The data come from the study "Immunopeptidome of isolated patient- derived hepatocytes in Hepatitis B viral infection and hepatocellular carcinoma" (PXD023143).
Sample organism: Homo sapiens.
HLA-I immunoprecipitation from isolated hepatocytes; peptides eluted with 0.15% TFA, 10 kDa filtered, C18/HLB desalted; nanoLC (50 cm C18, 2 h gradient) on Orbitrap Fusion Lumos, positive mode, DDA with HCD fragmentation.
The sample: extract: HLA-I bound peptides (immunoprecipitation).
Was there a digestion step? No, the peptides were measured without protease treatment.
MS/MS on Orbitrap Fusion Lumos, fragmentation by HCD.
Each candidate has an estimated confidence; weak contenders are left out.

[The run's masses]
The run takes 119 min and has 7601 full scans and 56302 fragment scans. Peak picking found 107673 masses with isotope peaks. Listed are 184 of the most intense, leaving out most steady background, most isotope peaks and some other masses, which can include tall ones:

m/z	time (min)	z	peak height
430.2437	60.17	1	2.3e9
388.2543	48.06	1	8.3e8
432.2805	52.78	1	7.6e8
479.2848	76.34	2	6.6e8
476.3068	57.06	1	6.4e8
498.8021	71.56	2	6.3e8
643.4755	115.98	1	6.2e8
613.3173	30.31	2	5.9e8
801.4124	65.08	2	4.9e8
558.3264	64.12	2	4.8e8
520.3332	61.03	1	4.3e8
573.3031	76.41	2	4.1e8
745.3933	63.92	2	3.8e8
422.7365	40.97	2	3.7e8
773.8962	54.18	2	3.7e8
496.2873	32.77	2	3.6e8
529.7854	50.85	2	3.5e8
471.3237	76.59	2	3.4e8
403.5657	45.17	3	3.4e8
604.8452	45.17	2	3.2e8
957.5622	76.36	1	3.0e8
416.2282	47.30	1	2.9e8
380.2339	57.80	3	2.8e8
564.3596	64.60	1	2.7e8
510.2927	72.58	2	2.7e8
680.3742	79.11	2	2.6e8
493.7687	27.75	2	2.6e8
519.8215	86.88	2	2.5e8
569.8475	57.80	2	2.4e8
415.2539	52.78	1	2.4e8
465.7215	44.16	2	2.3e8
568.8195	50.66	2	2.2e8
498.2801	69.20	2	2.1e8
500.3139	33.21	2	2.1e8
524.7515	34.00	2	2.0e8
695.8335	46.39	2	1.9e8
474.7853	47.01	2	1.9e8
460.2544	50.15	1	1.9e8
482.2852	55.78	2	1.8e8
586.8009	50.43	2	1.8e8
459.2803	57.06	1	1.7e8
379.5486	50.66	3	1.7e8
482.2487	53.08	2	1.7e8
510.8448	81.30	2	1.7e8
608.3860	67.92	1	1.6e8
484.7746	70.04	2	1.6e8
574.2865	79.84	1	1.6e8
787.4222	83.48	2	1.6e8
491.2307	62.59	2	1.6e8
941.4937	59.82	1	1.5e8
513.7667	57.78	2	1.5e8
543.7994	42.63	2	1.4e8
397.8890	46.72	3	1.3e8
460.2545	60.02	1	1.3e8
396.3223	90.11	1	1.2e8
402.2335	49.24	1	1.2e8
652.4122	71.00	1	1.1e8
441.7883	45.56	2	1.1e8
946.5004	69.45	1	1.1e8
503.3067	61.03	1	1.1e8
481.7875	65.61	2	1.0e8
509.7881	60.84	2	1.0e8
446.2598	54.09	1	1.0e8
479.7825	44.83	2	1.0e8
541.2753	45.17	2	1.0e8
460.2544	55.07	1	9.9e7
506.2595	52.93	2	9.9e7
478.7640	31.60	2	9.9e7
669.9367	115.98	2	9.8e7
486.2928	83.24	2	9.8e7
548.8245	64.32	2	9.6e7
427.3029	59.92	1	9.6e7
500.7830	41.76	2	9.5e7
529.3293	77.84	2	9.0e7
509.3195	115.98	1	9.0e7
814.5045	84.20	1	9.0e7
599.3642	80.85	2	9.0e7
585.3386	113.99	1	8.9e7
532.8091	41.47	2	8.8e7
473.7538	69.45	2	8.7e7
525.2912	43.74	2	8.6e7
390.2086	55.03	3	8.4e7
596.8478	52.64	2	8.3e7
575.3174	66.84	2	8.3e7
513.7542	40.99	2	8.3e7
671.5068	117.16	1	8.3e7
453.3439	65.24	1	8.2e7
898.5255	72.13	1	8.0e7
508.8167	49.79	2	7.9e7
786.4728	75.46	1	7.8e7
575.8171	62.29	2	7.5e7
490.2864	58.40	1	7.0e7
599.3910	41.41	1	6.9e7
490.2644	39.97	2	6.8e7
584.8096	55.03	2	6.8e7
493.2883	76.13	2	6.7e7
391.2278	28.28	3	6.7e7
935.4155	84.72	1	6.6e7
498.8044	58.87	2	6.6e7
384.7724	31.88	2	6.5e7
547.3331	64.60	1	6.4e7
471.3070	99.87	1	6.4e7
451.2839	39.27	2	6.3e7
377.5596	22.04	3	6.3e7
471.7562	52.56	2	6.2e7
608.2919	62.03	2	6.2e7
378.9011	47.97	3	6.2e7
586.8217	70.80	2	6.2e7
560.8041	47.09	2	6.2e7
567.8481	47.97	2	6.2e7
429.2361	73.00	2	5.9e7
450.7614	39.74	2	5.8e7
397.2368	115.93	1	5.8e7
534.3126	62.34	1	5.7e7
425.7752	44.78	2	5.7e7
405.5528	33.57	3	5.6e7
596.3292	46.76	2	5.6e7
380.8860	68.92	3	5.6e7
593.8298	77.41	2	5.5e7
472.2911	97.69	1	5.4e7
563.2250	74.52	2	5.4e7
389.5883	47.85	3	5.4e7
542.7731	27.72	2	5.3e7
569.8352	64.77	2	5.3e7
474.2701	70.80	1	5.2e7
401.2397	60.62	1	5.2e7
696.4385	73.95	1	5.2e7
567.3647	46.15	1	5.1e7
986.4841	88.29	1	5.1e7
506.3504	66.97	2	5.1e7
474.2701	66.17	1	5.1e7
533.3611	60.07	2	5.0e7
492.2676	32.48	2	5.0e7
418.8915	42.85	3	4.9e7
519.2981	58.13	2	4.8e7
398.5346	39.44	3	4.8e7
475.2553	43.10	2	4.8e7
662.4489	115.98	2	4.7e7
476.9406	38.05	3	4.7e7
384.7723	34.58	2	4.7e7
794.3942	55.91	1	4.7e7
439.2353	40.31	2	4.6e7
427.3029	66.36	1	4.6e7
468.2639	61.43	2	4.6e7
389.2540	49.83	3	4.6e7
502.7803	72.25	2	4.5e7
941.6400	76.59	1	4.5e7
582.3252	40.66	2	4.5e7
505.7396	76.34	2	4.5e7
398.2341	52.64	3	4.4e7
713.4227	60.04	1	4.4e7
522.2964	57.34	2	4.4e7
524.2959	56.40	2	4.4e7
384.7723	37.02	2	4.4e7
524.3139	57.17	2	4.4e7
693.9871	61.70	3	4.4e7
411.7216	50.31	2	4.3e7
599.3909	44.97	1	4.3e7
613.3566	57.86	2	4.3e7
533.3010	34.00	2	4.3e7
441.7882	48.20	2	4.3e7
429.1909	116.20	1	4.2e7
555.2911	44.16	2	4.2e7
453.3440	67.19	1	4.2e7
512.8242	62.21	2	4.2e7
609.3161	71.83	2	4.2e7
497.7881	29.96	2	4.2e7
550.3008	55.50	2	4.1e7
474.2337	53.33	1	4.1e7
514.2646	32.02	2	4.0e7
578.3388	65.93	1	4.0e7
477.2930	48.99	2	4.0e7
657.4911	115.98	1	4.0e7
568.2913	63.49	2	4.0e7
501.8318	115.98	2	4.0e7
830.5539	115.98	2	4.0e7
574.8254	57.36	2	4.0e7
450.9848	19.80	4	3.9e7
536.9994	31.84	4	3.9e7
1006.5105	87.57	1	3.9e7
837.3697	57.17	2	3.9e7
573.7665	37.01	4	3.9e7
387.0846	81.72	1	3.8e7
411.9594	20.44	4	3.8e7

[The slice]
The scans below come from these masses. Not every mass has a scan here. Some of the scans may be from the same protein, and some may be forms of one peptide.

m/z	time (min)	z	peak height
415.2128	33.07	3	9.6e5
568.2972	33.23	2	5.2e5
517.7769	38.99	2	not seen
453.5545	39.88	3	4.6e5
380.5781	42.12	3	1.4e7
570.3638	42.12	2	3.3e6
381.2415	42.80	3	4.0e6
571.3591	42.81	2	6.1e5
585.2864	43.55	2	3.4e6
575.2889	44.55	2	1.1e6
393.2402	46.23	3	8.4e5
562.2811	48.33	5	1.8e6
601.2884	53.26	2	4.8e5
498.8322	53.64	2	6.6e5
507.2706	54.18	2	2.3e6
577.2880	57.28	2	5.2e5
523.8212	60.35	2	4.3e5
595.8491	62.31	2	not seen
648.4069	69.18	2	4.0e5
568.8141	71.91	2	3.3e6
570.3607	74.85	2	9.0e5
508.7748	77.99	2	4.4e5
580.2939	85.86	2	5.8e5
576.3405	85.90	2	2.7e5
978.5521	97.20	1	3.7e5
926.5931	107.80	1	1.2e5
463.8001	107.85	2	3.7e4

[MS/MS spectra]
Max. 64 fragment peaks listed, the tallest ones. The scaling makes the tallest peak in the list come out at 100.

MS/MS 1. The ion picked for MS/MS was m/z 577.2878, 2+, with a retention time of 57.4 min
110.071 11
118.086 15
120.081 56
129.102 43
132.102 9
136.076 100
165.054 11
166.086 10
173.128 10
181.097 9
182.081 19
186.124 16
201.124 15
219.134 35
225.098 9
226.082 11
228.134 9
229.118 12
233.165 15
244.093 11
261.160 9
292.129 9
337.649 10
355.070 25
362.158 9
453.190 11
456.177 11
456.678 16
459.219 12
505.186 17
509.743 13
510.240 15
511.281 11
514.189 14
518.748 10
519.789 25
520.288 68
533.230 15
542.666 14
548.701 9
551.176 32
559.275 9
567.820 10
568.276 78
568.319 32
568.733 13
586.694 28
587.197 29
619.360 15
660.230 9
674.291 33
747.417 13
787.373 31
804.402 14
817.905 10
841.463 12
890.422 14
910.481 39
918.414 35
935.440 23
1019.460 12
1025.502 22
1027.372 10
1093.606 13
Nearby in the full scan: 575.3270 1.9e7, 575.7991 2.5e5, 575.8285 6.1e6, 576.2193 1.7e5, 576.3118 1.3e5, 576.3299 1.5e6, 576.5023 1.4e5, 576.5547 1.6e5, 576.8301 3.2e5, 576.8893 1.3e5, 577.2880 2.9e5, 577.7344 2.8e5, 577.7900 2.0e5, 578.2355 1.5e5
Labelled peaks: 118.086 y1, 136.076 imm(Y), 201.124 y2-H2O, 219.134 y2, 226.082 b2-H2O, 244.093 b2, 292.129 int YQ, 337.649 b5-NH3++, 459.219 b7-H2O++, 509.743 b8-H2O++, 510.240 b8-H2O++ isotope, 518.748 b8++, 568.276 p-H2O++, 619.360 y5, 674.291 b5-NH3, 747.417 y6, 787.373 b6-NH3, 804.402 b6, 910.481 y7, 918.414 b7-NH3, 935.440 b7, 1019.460 b8-NH3, 1025.502 y8
Possible identities:
1) QDYQRLMTV [99%]
Protein: DENN domain-containing protein 5B (DENND5B, Q6ZUT9)

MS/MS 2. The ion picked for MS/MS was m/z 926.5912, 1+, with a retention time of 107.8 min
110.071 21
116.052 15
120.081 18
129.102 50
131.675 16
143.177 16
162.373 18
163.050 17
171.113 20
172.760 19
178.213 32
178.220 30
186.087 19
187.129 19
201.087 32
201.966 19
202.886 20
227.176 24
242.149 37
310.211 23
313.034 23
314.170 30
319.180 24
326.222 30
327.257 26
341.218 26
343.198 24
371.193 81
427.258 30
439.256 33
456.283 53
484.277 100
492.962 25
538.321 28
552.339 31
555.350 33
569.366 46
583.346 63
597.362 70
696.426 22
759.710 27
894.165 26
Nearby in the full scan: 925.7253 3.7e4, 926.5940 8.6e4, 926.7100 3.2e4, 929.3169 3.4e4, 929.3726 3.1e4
Labelled peaks: 171.113 b2, 242.149 b3, 314.170 int LAE, 343.198 a4, 371.193 b4, 427.258 int LAEI, 456.283 a5, 484.277 b5, 569.366 a6, 597.362 b6, 696.426 b7
Possible identities:
1) GLAEILVLV [98%]
Protein: Kelch-like protein 21 (KLHL21, Q9UJP4)

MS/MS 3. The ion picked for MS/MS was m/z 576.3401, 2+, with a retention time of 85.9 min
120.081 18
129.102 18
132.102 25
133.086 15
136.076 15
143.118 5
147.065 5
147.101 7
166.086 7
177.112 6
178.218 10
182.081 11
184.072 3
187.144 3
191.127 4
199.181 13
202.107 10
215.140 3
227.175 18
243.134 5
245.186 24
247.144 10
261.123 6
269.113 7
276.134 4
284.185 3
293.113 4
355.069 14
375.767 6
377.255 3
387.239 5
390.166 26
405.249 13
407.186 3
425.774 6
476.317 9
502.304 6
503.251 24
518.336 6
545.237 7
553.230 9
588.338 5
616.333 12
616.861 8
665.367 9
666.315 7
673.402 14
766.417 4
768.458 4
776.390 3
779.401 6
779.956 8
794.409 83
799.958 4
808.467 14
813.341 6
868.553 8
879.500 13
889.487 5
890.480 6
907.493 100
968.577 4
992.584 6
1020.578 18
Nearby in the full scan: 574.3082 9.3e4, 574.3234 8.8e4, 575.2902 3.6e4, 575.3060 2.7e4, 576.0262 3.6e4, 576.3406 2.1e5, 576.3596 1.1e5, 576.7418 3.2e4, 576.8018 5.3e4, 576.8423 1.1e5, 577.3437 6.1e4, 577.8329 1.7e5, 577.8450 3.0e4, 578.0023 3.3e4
Labelled peaks: 132.102 y1, 136.076 imm(Y), 215.140 int EL-CO, 227.175 y2-H2O, 243.134 int EL, 245.186 y2, 261.123 int YP, 293.113 int YE, 377.255 a3, 387.239 b3-H2O, 390.166 int PYE, 405.249 b3, 502.304 b4, 503.251 int PYEL, 553.230 int YPYE, 616.333 int PYELL, 665.367 b5, 766.417 a6, 794.409 b6, 879.500 a7, 889.487 b7-H2O, 907.493 b7, 992.584 a8, 1020.578 b8
Possible identities:
1) KIYPYELLL [99%]
Protein: Actin-binding LIM protein 3 (ABLIM3, O94929)

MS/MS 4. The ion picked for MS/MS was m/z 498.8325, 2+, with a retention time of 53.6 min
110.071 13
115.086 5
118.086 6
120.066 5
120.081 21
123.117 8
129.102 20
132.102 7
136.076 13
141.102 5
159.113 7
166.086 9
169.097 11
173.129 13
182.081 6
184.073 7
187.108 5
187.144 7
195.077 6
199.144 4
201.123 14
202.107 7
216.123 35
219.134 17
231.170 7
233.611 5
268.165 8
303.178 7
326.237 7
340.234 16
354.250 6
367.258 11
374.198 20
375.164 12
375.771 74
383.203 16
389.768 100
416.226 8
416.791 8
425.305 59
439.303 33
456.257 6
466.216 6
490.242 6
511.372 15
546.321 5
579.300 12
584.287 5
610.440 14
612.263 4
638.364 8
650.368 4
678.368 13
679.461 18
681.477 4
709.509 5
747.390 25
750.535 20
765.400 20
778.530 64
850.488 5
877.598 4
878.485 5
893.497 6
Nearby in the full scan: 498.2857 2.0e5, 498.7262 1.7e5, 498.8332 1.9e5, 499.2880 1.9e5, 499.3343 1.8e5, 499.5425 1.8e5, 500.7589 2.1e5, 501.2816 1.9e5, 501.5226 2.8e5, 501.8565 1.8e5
Labelled peaks: 120.066 y1, 201.123 y2-H2O, 219.134 y2, 268.165 int PAV, 340.234 b6++, 389.768 b7++, 439.303 b8++, 511.372 b4, 679.461 b6, 750.535 a7, 778.530 b7, 877.598 b8
Possible identities:
1) RLKLPAVVT [75%]
Protein: Electron transfer flavoprotein subunit beta (ETFB, P38117), if the peptide is right

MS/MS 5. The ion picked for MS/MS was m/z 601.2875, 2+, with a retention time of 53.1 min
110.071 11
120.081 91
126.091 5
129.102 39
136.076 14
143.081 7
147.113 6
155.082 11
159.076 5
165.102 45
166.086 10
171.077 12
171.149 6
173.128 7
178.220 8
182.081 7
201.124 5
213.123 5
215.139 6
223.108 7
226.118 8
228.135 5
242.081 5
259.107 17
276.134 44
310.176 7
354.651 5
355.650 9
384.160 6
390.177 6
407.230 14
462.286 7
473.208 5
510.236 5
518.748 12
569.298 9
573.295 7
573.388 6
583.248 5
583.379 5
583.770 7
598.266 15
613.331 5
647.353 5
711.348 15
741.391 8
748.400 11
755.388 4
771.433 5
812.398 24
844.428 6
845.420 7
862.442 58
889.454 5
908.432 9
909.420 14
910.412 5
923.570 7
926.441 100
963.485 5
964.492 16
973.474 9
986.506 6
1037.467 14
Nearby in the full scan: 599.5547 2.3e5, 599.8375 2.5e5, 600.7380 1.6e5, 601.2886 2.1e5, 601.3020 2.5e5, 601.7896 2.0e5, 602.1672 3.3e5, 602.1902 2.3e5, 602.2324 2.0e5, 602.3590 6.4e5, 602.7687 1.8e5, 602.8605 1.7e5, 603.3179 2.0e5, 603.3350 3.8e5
Labelled peaks: 120.081 imm(F), 166.086 y1, 215.139 int TI, 259.107 b2-NH3, 276.134 b2, 390.177 b3, 510.236 b8-NH3++, 518.748 b8++, 598.266 y4, 647.353 y5-CH4SO, 711.348 y5, 748.400 y6-CH4SO, 812.398 y6, 862.442 y7-CH4SO, 889.454 b7, 908.432 y7-H2O, 909.420 y7-NH3, 926.441 y7, 1037.467 y8-NH3
Possible identities:
1) FQNTIREM[+15.9949]F [99%]
Protein: Dystonin (DST, Q03001)

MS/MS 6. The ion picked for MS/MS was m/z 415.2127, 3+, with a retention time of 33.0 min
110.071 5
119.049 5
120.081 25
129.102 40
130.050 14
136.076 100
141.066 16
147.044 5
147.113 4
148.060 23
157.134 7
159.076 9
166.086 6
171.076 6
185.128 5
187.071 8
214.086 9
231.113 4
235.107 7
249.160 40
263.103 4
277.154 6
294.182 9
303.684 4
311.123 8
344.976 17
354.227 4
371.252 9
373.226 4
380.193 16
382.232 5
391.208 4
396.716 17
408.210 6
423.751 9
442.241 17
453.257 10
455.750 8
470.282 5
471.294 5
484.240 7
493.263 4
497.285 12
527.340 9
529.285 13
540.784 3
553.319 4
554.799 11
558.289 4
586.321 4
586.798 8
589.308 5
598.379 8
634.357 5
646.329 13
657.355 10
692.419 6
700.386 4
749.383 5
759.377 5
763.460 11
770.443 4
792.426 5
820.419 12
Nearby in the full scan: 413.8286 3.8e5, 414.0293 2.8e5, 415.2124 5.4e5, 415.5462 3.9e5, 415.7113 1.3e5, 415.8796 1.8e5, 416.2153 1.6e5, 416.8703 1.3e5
Labelled peaks: 130.050 y1-H2O, 136.076 imm(Y), 148.060 y1, 249.160 a2, 277.154 b2, 311.123 y2, 391.208 y6++, 471.294 int KKDV, 484.240 y8++, 540.784 y9++
Possible identities:
1) YIADKKDVYE [98%]
Protein: Acyl carrier protein, mitochondrial (NDUFAB1, O14561)

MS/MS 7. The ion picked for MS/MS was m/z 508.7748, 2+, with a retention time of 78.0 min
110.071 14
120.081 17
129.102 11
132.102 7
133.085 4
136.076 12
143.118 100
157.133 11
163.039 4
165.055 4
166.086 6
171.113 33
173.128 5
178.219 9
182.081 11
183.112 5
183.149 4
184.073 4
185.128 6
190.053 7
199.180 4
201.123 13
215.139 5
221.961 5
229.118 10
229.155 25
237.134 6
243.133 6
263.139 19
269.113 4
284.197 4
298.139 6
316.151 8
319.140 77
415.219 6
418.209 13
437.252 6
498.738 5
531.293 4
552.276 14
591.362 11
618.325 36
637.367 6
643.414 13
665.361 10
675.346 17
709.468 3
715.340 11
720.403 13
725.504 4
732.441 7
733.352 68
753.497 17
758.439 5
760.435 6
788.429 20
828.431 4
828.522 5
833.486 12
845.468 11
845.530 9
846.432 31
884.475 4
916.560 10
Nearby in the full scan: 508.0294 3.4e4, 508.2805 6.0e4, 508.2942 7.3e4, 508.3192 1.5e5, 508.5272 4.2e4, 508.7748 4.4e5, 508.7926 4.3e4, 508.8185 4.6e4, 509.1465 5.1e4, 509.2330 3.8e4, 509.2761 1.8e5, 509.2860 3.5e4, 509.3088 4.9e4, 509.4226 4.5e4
Labelled peaks: 110.071 imm(H), 136.076 imm(Y), 143.118 a2, 171.113 b2, 173.128 int SL-CO, 182.081 y1, 183.112 int SL-H2O, 201.123 int SL, 229.118 int ID, 237.134 int VH, 284.197 b3, 298.139 int IDS-H2O, 316.151 int IDS, 319.140 y2, 415.219 int DSLV, 418.209 y3, 437.252 int SLVH, 531.293 y4, 618.325 y5, 715.340 y6-H2O, 733.352 y6, 828.431 y7-H2O, 846.432 y7
Possible identities:
1) GLIDSLVHY [99%]
Protein: Plakophilin-2 (PKP2, Q99959)

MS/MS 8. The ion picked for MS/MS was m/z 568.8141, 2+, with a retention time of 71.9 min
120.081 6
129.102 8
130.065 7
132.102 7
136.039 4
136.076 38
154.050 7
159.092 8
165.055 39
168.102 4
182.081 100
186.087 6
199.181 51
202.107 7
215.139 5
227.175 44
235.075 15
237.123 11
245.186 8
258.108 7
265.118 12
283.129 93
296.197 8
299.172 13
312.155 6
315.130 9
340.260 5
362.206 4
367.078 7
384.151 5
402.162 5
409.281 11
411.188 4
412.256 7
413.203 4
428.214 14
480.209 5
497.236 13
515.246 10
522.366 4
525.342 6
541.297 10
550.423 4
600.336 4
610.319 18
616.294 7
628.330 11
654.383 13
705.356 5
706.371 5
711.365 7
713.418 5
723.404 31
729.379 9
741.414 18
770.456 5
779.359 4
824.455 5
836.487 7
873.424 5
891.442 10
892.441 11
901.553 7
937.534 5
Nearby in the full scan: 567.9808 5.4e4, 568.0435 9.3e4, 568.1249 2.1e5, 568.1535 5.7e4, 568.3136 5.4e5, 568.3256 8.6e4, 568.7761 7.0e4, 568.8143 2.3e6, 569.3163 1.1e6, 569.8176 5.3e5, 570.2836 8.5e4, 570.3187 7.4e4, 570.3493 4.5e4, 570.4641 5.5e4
Labelled peaks: 136.076 imm(Y), 182.081 y1, 186.087 int GQ, 199.181 a2, 215.139 int IT, 227.175 b2, 258.108 int QE, 265.118 y2-H2O, 283.129 y2, 299.172 int IGQ, 315.130 int GQE, 340.260 b3, 402.162 int GQES, 412.256 int IIGQ, 428.214 int IGQE, 525.342 b5, 654.383 b6, 713.418 a7, 723.404 b7-H2O, 741.414 b7, 779.359 y7-H2O, 836.487 b8-H2O, 892.441 y8-H2O, 937.534 b9-H2O
Possible identities:
1) IIIGQESITY [99%]
Protein: DNA damage-binding protein 1 (DDB1, Q16531)

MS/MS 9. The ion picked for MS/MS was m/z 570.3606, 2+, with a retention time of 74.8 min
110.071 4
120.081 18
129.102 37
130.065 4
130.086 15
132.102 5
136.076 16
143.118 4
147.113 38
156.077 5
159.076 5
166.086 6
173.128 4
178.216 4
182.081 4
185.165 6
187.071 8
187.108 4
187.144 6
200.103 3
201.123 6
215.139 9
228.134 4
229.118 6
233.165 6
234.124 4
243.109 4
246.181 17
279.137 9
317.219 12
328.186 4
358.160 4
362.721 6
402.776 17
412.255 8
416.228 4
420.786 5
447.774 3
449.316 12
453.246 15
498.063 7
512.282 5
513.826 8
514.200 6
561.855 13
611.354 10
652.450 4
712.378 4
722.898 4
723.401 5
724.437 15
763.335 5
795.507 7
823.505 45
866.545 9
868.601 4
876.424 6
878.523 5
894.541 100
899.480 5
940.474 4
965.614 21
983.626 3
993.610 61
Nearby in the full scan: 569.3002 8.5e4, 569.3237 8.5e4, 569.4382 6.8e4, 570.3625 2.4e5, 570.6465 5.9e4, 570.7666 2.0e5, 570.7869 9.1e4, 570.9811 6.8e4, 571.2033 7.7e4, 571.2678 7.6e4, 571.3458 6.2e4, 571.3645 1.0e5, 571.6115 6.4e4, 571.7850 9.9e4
Labelled peaks: 129.102 y1-H2O, 130.086 y1-NH3, 147.113 y1, 246.181 y2, 317.219 y3, 328.186 a3, 362.721 b6++, 412.255 b7++, 447.774 b8++, 449.316 y8++, 512.282 b4, 611.354 b5, 724.437 b6, 795.507 a7, 823.505 b7, 866.545 a8, 894.541 b8, 965.614 a9, 993.610 b9
Possible identities:
1) [+42.0106]-AELRVLVAVK [99%]
Protein: Electron transfer flavoprotein subunit beta (ETFB, P38117)

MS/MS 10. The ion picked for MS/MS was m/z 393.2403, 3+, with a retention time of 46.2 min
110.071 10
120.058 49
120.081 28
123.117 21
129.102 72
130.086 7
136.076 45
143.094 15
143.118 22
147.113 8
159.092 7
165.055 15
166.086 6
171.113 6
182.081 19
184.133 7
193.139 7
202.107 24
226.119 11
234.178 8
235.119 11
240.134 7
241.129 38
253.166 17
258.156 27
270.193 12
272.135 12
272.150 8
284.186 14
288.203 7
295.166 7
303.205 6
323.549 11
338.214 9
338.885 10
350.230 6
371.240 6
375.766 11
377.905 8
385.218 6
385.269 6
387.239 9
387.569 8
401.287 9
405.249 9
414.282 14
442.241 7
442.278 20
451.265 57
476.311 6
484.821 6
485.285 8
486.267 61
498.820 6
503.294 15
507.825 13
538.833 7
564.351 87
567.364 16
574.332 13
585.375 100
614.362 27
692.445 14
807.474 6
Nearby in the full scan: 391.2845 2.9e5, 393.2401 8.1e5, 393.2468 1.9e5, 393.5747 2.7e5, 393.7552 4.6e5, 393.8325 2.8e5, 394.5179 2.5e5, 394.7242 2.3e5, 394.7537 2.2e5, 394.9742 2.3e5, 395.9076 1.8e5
Labelled peaks: 136.076 imm(Y), 182.081 y1, 241.129 b2-NH3, 258.156 b2, 295.166 y2, 338.214 y5-NH3++, 371.240 b3, 385.218 int RID, 387.239 p-H2O+++, 387.569 p-NH3+++, 442.278 b7++, 451.265 y3, 486.267 b4, 498.820 b8++, 538.833 y8++, 564.351 y4, 614.362 b5, 692.445 y5, 807.474 y6
Possible identities:
1) TRIDKIRLY [99%]
Protein: DENN domain-containing protein 5B (DENND5B, Q6ZUT9)

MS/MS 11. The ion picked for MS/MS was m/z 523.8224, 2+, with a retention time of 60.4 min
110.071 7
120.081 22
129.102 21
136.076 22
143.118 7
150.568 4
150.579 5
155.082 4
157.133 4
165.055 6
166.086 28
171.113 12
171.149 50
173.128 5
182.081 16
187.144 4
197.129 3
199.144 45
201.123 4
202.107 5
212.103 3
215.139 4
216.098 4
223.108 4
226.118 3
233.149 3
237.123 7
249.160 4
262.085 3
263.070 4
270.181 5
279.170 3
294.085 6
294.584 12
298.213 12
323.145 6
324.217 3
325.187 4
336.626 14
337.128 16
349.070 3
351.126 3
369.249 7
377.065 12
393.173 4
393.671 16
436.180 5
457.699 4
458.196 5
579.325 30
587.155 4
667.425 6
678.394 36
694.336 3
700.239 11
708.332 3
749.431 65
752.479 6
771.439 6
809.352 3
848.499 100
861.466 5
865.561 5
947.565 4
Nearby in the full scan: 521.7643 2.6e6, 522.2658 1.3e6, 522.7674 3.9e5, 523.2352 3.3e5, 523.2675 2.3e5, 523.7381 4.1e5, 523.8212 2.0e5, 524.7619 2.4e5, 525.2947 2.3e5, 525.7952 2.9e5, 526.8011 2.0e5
Labelled peaks: 136.076 imm(Y), 143.118 int VA-CO, 171.113 int VA, 171.149 a2, 182.081 y1, 199.144 b2, 270.181 int VVA, 298.213 b3, 369.249 b4, 579.325 y5, 678.394 y6, 749.431 y7, 752.479 b8, 848.499 y8, 865.561 b9, 947.565 y9
Possible identities:
1) VVVAVGRALY [99%]
Protein: DNA damage-binding protein 1 (DDB1, Q16531)

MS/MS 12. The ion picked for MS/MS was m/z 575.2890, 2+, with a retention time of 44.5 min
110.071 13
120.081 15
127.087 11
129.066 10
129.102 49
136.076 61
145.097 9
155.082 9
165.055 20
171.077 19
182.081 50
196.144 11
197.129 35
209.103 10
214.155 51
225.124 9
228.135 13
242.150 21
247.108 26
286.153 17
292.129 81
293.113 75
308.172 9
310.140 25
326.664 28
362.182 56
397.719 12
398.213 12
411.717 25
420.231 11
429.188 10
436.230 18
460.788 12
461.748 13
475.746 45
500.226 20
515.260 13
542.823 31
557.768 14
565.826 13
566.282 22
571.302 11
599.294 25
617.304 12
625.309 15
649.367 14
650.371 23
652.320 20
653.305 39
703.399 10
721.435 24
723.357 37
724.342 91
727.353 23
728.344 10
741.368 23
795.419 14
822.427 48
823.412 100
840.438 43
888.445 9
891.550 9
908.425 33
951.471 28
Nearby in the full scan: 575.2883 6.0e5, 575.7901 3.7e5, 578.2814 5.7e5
Labelled peaks: 110.071 imm(H), 136.076 imm(Y), 182.081 y1, 209.103 int HA, 214.155 a2, 225.124 b2-NH3, 228.135 int VQ, 242.150 b2, 292.129 y2-H2O, 293.113 y2-NH3, 308.172 int HAV, 310.140 y2, 326.664 b5-H2O++, 362.182 b6-H2O++, 411.717 b7-H2O++, 429.188 int YQH, 436.230 int QHAV, 475.746 b8-H2O++, 500.226 int YQHA, 515.260 b4-H2O, 566.282 p-H2O++, 617.304 y5, 652.320 b5-H2O, 653.305 b5-NH3, 723.357 b6-H2O, 724.342 b6-NH3, 728.344 y6-NH3, 741.368 b6, 822.427 b7-H2O, 823.412 b7-NH3, 840.438 b7, 908.425 y7, 951.471 b8-NH3
Possible identities:
1) QLYQHAVQY [99%]
Protein: Vacuolar protein sorting-associated protein 4B (VPS4B, O75351)

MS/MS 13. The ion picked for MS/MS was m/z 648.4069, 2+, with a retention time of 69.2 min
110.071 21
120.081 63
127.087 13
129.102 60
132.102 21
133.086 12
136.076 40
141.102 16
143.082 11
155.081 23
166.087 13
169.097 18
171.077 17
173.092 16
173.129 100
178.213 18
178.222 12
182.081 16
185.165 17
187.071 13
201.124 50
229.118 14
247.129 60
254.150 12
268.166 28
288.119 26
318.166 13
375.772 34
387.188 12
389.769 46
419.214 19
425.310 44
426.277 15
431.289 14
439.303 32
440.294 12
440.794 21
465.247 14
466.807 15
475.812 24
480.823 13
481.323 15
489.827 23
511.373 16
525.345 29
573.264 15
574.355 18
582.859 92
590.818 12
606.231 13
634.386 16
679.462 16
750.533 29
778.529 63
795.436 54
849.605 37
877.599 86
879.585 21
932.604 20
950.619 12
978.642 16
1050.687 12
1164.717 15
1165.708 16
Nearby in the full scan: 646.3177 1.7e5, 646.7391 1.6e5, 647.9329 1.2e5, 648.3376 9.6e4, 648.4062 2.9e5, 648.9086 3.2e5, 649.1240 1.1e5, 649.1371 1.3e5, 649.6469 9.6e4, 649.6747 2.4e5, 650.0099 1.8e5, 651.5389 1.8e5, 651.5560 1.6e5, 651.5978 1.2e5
Labelled peaks: 132.102 y1, 229.118 y2-H2O, 247.129 y2, 268.166 int PAV, 288.119 int TAD, 318.166 y3, 387.188 int VTAD, 389.769 b7++, 419.214 y4, 439.303 b8++, 480.823 b9-H2O++, 481.323 b9-H2O++ isotope, 489.827 b9++, 511.373 b4, 525.345 b10++, 582.859 b11++, 679.462 b6, 750.533 a7, 778.529 b7, 849.605 a8, 877.599 b8, 978.642 b9, 1164.717 b11
Possible identities:
1) RLKLPAVVTADL [99%]
Protein: Electron transfer flavoprotein subunit beta (ETFB, P38117)

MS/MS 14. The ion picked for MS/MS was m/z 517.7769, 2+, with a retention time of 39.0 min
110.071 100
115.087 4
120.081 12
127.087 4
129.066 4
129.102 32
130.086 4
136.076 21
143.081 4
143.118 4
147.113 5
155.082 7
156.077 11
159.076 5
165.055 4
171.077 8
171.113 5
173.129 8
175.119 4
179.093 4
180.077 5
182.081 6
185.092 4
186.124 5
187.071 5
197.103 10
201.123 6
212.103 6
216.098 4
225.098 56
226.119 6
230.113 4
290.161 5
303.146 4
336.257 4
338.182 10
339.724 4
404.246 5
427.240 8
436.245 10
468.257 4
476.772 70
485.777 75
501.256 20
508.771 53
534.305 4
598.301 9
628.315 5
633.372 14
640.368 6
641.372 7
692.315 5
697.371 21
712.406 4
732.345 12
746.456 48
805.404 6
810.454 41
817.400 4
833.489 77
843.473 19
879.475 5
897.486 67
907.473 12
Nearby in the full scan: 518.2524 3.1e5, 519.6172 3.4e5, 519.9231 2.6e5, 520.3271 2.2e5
Labelled peaks: 110.071 imm(H), 136.076 imm(Y), 173.129 int SI-CO, 182.081 y1, 197.103 a2, 201.123 int SI, 225.098 b2, 338.182 b3, 427.240 b7++, 485.777 p-CH4SO++, 508.771 p-H2O++, 534.305 y4-CH4SO, 598.301 y4, 633.372 y5-CH4SO, 697.371 y5, 746.456 y6-CH4SO, 810.454 y6, 833.489 y7-CH4SO, 879.475 y7-H2O, 897.486 y7
Possible identities:
1) HSIVIRM[+15.9949]Y [99%]
Protein: Plakophilin-2 (PKP2, Q99959)

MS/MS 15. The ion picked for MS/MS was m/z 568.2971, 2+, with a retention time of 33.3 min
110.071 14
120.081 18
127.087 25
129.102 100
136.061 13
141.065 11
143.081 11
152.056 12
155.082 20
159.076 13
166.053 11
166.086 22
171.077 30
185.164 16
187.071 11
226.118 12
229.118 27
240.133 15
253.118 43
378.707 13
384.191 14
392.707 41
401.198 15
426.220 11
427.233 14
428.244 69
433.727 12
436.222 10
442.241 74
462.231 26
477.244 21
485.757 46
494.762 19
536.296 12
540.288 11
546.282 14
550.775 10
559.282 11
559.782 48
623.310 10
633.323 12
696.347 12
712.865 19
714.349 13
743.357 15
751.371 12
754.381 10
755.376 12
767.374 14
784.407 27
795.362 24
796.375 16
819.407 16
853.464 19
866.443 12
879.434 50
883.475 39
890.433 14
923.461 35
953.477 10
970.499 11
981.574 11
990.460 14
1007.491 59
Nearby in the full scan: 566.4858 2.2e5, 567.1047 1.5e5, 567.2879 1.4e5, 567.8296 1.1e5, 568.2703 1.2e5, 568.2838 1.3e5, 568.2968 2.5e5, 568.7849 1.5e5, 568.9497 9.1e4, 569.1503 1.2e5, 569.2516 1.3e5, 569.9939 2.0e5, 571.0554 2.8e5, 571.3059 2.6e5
Labelled peaks: 120.081 imm(F), 166.086 y1, 229.118 int EV, 240.133 b2-NH3, 253.118 y2, 384.191 b6-NH3++, 392.707 b6++, 433.727 b7-NH3++, 442.241 b7++, 477.244 b8-NH3++, 485.757 b8++, 559.782 p-NH3++, 751.371 y6, 767.374 b6-NH3, 784.407 b6, 866.443 b7-NH3, 879.434 y7, 883.475 b7, 953.477 b8-NH3, 970.499 b8, 990.460 y8-NH3, 1007.491 y8
Possible identities:
1) KQQRNEVSF [99%]
Protein: Selenide, water dikinase 2 (SEPHS2, Q99611) (or a close relative)

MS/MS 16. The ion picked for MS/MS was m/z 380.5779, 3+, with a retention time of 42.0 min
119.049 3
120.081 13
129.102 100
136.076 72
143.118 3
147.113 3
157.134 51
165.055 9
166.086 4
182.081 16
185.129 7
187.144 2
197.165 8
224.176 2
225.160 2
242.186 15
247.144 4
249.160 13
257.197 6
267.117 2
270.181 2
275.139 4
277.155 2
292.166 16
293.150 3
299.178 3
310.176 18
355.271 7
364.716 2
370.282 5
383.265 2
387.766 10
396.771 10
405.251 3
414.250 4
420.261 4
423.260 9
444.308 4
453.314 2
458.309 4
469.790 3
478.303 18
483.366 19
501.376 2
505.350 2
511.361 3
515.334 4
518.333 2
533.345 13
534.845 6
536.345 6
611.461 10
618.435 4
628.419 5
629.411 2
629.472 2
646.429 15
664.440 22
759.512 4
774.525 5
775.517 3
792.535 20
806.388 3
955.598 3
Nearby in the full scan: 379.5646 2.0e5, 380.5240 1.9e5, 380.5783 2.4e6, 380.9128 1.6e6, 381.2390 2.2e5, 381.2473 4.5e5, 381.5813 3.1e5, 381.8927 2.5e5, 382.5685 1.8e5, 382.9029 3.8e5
Labelled peaks: 136.076 imm(Y), 157.134 a2, 182.081 y1, 185.129 b2, 242.186 int KI, 249.160 int LY-CO, 257.197 int KK, 277.155 int LY, 292.166 y2-H2O, 293.150 y2-NH3, 310.176 y2, 355.271 int KIL, 370.282 int KKI, 396.771 y6++, 405.251 y3-H2O, 420.261 int YKK, 423.260 y3, 469.790 y7-NH3++, 478.303 y7++, 483.366 int KKIL, 518.333 y4-H2O, 533.345 int LYKK, 534.845 y8++, 536.345 y4, 664.440 y5, 792.535 y6, 955.598 y7
Possible identities:
1) ALYKKILKY [99%]
Protein: Ras-related protein Rab-20 (RAB20, Q9NX57)

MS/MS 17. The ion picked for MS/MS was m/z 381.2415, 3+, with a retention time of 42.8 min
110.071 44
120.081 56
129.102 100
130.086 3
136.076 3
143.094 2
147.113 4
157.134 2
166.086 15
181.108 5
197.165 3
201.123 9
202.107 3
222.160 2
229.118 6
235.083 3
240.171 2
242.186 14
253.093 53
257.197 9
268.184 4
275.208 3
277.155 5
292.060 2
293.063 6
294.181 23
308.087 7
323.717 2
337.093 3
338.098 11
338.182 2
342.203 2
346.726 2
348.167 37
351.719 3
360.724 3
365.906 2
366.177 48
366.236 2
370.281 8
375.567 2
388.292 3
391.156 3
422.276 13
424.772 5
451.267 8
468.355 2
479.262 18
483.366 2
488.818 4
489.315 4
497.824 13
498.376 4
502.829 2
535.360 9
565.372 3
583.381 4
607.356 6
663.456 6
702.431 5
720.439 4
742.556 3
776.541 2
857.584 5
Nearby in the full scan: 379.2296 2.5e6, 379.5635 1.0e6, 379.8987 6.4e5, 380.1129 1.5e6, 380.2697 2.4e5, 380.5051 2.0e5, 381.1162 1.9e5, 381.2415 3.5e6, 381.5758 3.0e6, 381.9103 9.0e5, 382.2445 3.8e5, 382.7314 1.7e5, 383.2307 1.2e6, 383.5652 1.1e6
Labelled peaks: 110.071 imm(H), 120.081 imm(F), 166.086 y1, 201.123 int DL-CO, 229.118 int DL, 235.083 b2-H2O, 242.186 int LK, 253.093 b2, 257.197 int KK, 268.184 y4++, 277.155 y2-NH3, 294.181 y2, 323.717 y5-NH3++, 338.182 a3, 342.203 int DLL, 348.167 b3-H2O, 351.719 b6-H2O++, 360.724 b6++, 366.177 b3, 370.281 int KLK, 375.567 p-NH3+++, 422.276 y3, 424.772 b7++, 451.267 a4, 468.355 int LLKL, 479.262 b4, 483.366 int LKLK, 488.818 b8++, 498.376 int KLKK, 502.829 y8++, 535.360 y4, 607.356 b5, 663.456 y5, 702.431 b6-H2O, 720.439 b6, 776.541 y6
Possible identities:
1) HDLLKLKKF [99%]
Protein: Vacuolar protein sorting-associated protein 4B (VPS4B, O75351)

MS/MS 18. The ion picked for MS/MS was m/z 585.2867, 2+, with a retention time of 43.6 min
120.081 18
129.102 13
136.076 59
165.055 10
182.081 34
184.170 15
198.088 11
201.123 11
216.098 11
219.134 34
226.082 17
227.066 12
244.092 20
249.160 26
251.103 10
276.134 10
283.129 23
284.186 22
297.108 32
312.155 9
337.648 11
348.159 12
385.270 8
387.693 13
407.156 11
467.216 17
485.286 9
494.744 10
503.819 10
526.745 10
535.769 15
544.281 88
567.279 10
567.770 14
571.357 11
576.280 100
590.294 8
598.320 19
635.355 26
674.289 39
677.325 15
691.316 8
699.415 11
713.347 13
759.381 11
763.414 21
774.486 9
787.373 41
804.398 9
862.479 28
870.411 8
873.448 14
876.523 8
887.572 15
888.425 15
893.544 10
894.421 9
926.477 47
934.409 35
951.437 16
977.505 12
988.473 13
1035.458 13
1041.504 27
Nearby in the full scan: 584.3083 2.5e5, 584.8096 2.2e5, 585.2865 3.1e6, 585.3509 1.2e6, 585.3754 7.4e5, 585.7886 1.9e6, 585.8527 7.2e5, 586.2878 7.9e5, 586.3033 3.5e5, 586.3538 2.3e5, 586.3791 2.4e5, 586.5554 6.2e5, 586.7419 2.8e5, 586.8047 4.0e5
Relative to scan 1, this peptide measures about 16.00 Da heavier. Recurring here: scan 1's b2, b6 and y2. Shifted by that mass, divided by the ion's charge: that scan's b7 to 951.437, b8++ to 526.745, y5 to 635.355, y6 to 763.414, y7 to 926.477.
Labelled peaks: 136.076 imm(Y), 201.123 y2-H2O, 216.098 a2, 219.134 y2, 226.082 b2-H2O, 227.066 b2-NH3, 244.092 b2, 337.648 b5-NH3++, 348.159 y3-H2O, 407.156 b3, 467.216 b7-H2O++, 526.745 b8++, 571.357 y5-CH4SO, 576.280 p-H2O++, 635.355 y5, 674.289 b5-NH3, 691.316 b5, 699.415 y6-CH4SO, 763.414 y6, 787.373 b6-NH3, 804.398 b6, 862.479 y7-CH4SO, 926.477 y7, 934.409 b7-NH3, 951.437 b7, 977.505 y8-CH4SO, 1035.458 b8-NH3, 1041.504 y8
Possible identities:
1) QDYQRLM[+15.9949]TV [99%]
Protein: DENN domain-containing protein 5B (DENND5B, Q6ZUT9)

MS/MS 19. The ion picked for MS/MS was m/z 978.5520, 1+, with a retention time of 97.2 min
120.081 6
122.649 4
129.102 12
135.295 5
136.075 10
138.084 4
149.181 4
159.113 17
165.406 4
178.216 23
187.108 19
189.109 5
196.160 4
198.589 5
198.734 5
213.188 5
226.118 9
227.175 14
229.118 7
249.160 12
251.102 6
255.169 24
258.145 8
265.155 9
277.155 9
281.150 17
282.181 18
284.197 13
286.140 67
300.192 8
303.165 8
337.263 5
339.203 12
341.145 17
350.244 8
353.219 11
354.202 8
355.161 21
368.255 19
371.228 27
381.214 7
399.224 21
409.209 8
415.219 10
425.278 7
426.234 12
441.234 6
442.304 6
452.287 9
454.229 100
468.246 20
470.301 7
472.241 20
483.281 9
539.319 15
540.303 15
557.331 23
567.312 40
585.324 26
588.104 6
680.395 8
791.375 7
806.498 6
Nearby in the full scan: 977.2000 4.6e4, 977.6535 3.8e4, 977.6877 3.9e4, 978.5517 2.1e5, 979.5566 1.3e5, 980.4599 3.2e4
Labelled peaks: 136.075 imm(Y), 159.113 a2, 187.108 b2, 281.150 y2, 284.197 int GLL, 286.140 int LDG, 300.192 b3, 399.224 int LDGL, 415.219 b4, 454.229 b5-H2O, 472.241 b5, 557.331 a6, 567.312 b6-H2O, 585.324 b6, 680.395 b7-H2O
Possible identities:
1) SVLDGLLYV [99%]
Protein: Kelch-like protein 21 (KLHL21, Q9UJP4)

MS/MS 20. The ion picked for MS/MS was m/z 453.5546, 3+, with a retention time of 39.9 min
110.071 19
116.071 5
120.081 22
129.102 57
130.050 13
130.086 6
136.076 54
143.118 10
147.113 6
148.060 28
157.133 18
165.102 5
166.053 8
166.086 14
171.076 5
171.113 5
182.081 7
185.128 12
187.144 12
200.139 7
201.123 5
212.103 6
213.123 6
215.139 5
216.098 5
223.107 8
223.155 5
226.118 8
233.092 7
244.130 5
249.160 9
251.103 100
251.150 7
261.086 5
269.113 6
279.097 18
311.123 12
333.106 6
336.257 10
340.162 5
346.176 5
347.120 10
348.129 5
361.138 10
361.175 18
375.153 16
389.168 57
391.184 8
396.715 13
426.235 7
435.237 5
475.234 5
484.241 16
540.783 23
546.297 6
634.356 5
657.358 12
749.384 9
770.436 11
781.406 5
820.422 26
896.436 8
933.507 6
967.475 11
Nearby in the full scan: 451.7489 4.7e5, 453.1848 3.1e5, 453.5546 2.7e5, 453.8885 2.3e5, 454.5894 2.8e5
Against scan 6, the neutral mass is about 115.03 Da heavier. Shared peaks include scan 6's y1, y2, y8++ and y9++.
Labelled peaks: 130.050 y1-H2O, 136.076 imm(Y), 148.060 y1, 251.103 a2, 261.086 b2-H2O, 279.097 b2, 311.123 y2, 475.234 b8++, 484.241 y8++, 540.783 y9++, 781.406 y6, 896.436 y7, 967.475 y8
Possible identities:
1) DYIADKKDVYE [99%]
Protein: Acyl carrier protein, mitochondrial (NDUFAB1, O14561)

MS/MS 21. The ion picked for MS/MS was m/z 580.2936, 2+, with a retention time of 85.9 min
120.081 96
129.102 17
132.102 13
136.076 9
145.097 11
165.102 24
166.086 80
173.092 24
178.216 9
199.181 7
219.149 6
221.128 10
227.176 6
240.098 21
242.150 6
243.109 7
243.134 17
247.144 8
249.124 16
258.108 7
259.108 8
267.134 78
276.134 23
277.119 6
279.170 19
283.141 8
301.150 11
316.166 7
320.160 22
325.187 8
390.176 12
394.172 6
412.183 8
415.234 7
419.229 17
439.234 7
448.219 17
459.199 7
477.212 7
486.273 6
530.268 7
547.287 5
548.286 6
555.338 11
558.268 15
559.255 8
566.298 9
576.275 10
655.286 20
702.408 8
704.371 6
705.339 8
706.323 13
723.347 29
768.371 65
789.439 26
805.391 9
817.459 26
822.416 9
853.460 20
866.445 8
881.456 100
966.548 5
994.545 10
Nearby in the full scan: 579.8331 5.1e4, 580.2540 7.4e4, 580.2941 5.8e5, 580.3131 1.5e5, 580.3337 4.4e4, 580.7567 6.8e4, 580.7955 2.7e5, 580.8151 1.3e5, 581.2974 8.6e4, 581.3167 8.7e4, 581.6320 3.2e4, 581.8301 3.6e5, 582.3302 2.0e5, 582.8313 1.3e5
Labelled peaks: 120.081 imm(F), 145.097 int AT-CO, 166.086 y1, 173.092 int AT, 219.149 int VF-CO, 243.109 int QN, 247.144 int VF, 249.124 y2-H2O, 259.108 b2-NH3, 267.134 y2, 276.134 b2, 283.141 int NSV-H2O, 301.150 int NSV, 320.160 y3-H2O, 390.176 b3, 419.229 y4-H2O, 448.219 int NSVF, 459.199 b4-H2O, 477.212 b4, 548.286 a5, 558.268 b5-H2O, 559.255 b5-NH3, 566.298 y5-H2O, 576.275 b5, 705.339 b6-H2O, 706.323 b6-NH3, 723.347 b6, 805.391 b7-NH3, 822.416 b7, 866.445 y8-H2O
Possible identities:
1) FQNSVFVATF [99%]
Protein: Stearoyl-CoA desaturase (SCD, O00767)

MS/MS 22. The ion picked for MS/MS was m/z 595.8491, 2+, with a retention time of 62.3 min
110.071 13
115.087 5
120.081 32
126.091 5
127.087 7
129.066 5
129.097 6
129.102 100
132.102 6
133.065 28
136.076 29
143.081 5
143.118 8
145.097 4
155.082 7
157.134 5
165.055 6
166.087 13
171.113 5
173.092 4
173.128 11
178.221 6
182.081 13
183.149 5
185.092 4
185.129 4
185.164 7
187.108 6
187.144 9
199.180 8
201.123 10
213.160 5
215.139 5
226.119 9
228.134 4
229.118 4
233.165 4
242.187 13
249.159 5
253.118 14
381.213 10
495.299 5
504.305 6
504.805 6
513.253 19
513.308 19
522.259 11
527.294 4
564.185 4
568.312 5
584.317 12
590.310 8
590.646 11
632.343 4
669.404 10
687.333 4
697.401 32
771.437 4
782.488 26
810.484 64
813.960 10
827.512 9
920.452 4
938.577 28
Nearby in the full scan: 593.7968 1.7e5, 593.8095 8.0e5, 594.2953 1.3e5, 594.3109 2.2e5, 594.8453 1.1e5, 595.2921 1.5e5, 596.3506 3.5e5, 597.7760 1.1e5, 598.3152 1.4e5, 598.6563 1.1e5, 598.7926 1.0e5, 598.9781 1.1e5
Labelled peaks: 120.081 imm(F), 166.087 y1, 253.118 y2, 381.213 y3, 504.305 b9-H2O++, 504.805 b9-H2O++ isotope, 513.308 b9++, 527.294 b4, 584.317 b5, 669.404 a6, 697.401 b6, 782.488 a7, 810.484 b7, 938.577 b8
Possible identities:
1) RQLEGILKSF [99%]
Protein: Dystonin (DST, Q03001)

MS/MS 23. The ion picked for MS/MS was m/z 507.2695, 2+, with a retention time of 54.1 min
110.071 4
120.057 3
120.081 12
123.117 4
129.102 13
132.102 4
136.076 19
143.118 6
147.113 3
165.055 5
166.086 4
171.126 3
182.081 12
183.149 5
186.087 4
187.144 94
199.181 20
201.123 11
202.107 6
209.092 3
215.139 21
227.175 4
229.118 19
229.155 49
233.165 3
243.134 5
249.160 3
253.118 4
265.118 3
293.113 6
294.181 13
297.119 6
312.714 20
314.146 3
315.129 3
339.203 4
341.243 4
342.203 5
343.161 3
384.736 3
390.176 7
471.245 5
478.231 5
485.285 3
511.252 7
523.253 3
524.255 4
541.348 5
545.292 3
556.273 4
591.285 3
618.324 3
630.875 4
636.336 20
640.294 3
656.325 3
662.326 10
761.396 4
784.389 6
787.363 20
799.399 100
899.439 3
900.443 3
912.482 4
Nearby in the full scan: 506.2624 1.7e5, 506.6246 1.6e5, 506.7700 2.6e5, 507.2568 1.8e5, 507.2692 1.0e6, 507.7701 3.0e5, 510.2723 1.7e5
Labelled peaks: 120.081 imm(F), 129.102 y1-H2O, 136.076 imm(Y), 147.113 y1, 187.144 a2, 215.139 b2, 265.118 int YE-CO, 293.113 int YE, 294.181 y2, 343.161 int EGGV, 618.324 y6-H2O, 636.336 y6, 799.399 y7, 912.482 y8
Possible identities:
1) TLYEGGVFK [99%]
Protein: Ubiquitin-conjugating enzyme E2 G1 (UBE2G1, P62253)

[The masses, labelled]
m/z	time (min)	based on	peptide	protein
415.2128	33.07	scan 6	YIADKKDVYE	NDUFAB1
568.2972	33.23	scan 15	KQQRNEVSF	SEPHS2 (or a close relative)
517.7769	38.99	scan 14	HSIVIRM[+15.9949]Y	PKP2
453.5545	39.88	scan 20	DYIADKKDVYE	NDUFAB1
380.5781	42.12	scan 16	ALYKKILKY	RAB20
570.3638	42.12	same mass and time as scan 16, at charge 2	ALYKKILKY	RAB20
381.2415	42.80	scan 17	HDLLKLKKF	VPS4B
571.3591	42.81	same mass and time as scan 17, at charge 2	HDLLKLKKF	VPS4B
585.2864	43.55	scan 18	QDYQRLM[+15.9949]TV	DENND5B
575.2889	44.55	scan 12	QLYQHAVQY	VPS4B
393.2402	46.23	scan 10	TRIDKIRLY	DENND5B
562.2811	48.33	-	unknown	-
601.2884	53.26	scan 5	FQNTIREM[+15.9949]F	DST
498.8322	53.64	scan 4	RLKLPAVVT (uncertain)	ETFB, if the peptide is right
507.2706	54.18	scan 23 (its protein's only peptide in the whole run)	TLYEGGVFK	UBE2G1 (rests on one peptide)
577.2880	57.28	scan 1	QDYQRLMTV	DENND5B
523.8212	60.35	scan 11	VVVAVGRALY	DDB1
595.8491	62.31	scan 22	RQLEGILKSF	DST
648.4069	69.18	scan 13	RLKLPAVVTADL	ETFB
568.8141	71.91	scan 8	IIIGQESITY	DDB1
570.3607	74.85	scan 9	[+42.0106]-AELRVLVAVK	ETFB
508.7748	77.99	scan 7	GLIDSLVHY	PKP2
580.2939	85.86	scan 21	FQNSVFVATF	SCD
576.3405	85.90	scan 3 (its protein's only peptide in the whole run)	KIYPYELLL	ABLIM3 (rests on one peptide)
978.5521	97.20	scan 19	SVLDGLLYV	KLHL21
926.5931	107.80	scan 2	GLAEILVLV	KLHL21
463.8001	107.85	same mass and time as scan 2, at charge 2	GLAEILVLV	KLHL21

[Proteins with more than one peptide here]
- Scans 1, 10 and 18: 2 peptides of DENN domain-containing protein 5B (DENND5B, Q6ZUT9). These scans cover residues 301-309 and 591-599 of its 1274 residues.
- Scans 2 and 19: 2 peptides of Kelch-like protein 21 (KLHL21, Q9UJP4). These scans cover residues 283-291 and 378-386 of its 597 residues.
- Scans 5 and 22: 2 peptides of Dystonin (DST, Q03001). These scans cover residues 4818-4827 and 5176-5184 of its 7570 residues.
- Scans 6 and 20: 2 peptides of Acyl carrier protein, mitochondrial (NDUFAB1, O14561). These scans cover residues 146-156 of its 156 residues.
- Scans 7 and 14: 2 peptides of Plakophilin-2 (PKP2, Q99959). These scans cover residues 581-589 and 679-686 of its 881 residues.
- Scans 8 and 11: 2 peptides of DNA damage-binding protein 1 (DDB1, Q16531). These scans cover residues 230-239 and 508-517 of its 1140 residues.
- Scans 9 and 13: 2 peptides of Electron transfer flavoprotein subunit beta (ETFB, P38117). These scans cover residues 2-11 and 174-185 of its 255 residues. Scan 4 may belong here too.
- Scans 12 and 17: 2 peptides of Vacuolar protein sorting-associated protein 4B (VPS4B, O75351). These scans cover residues 32-40 and 428-436 of its 444 residues.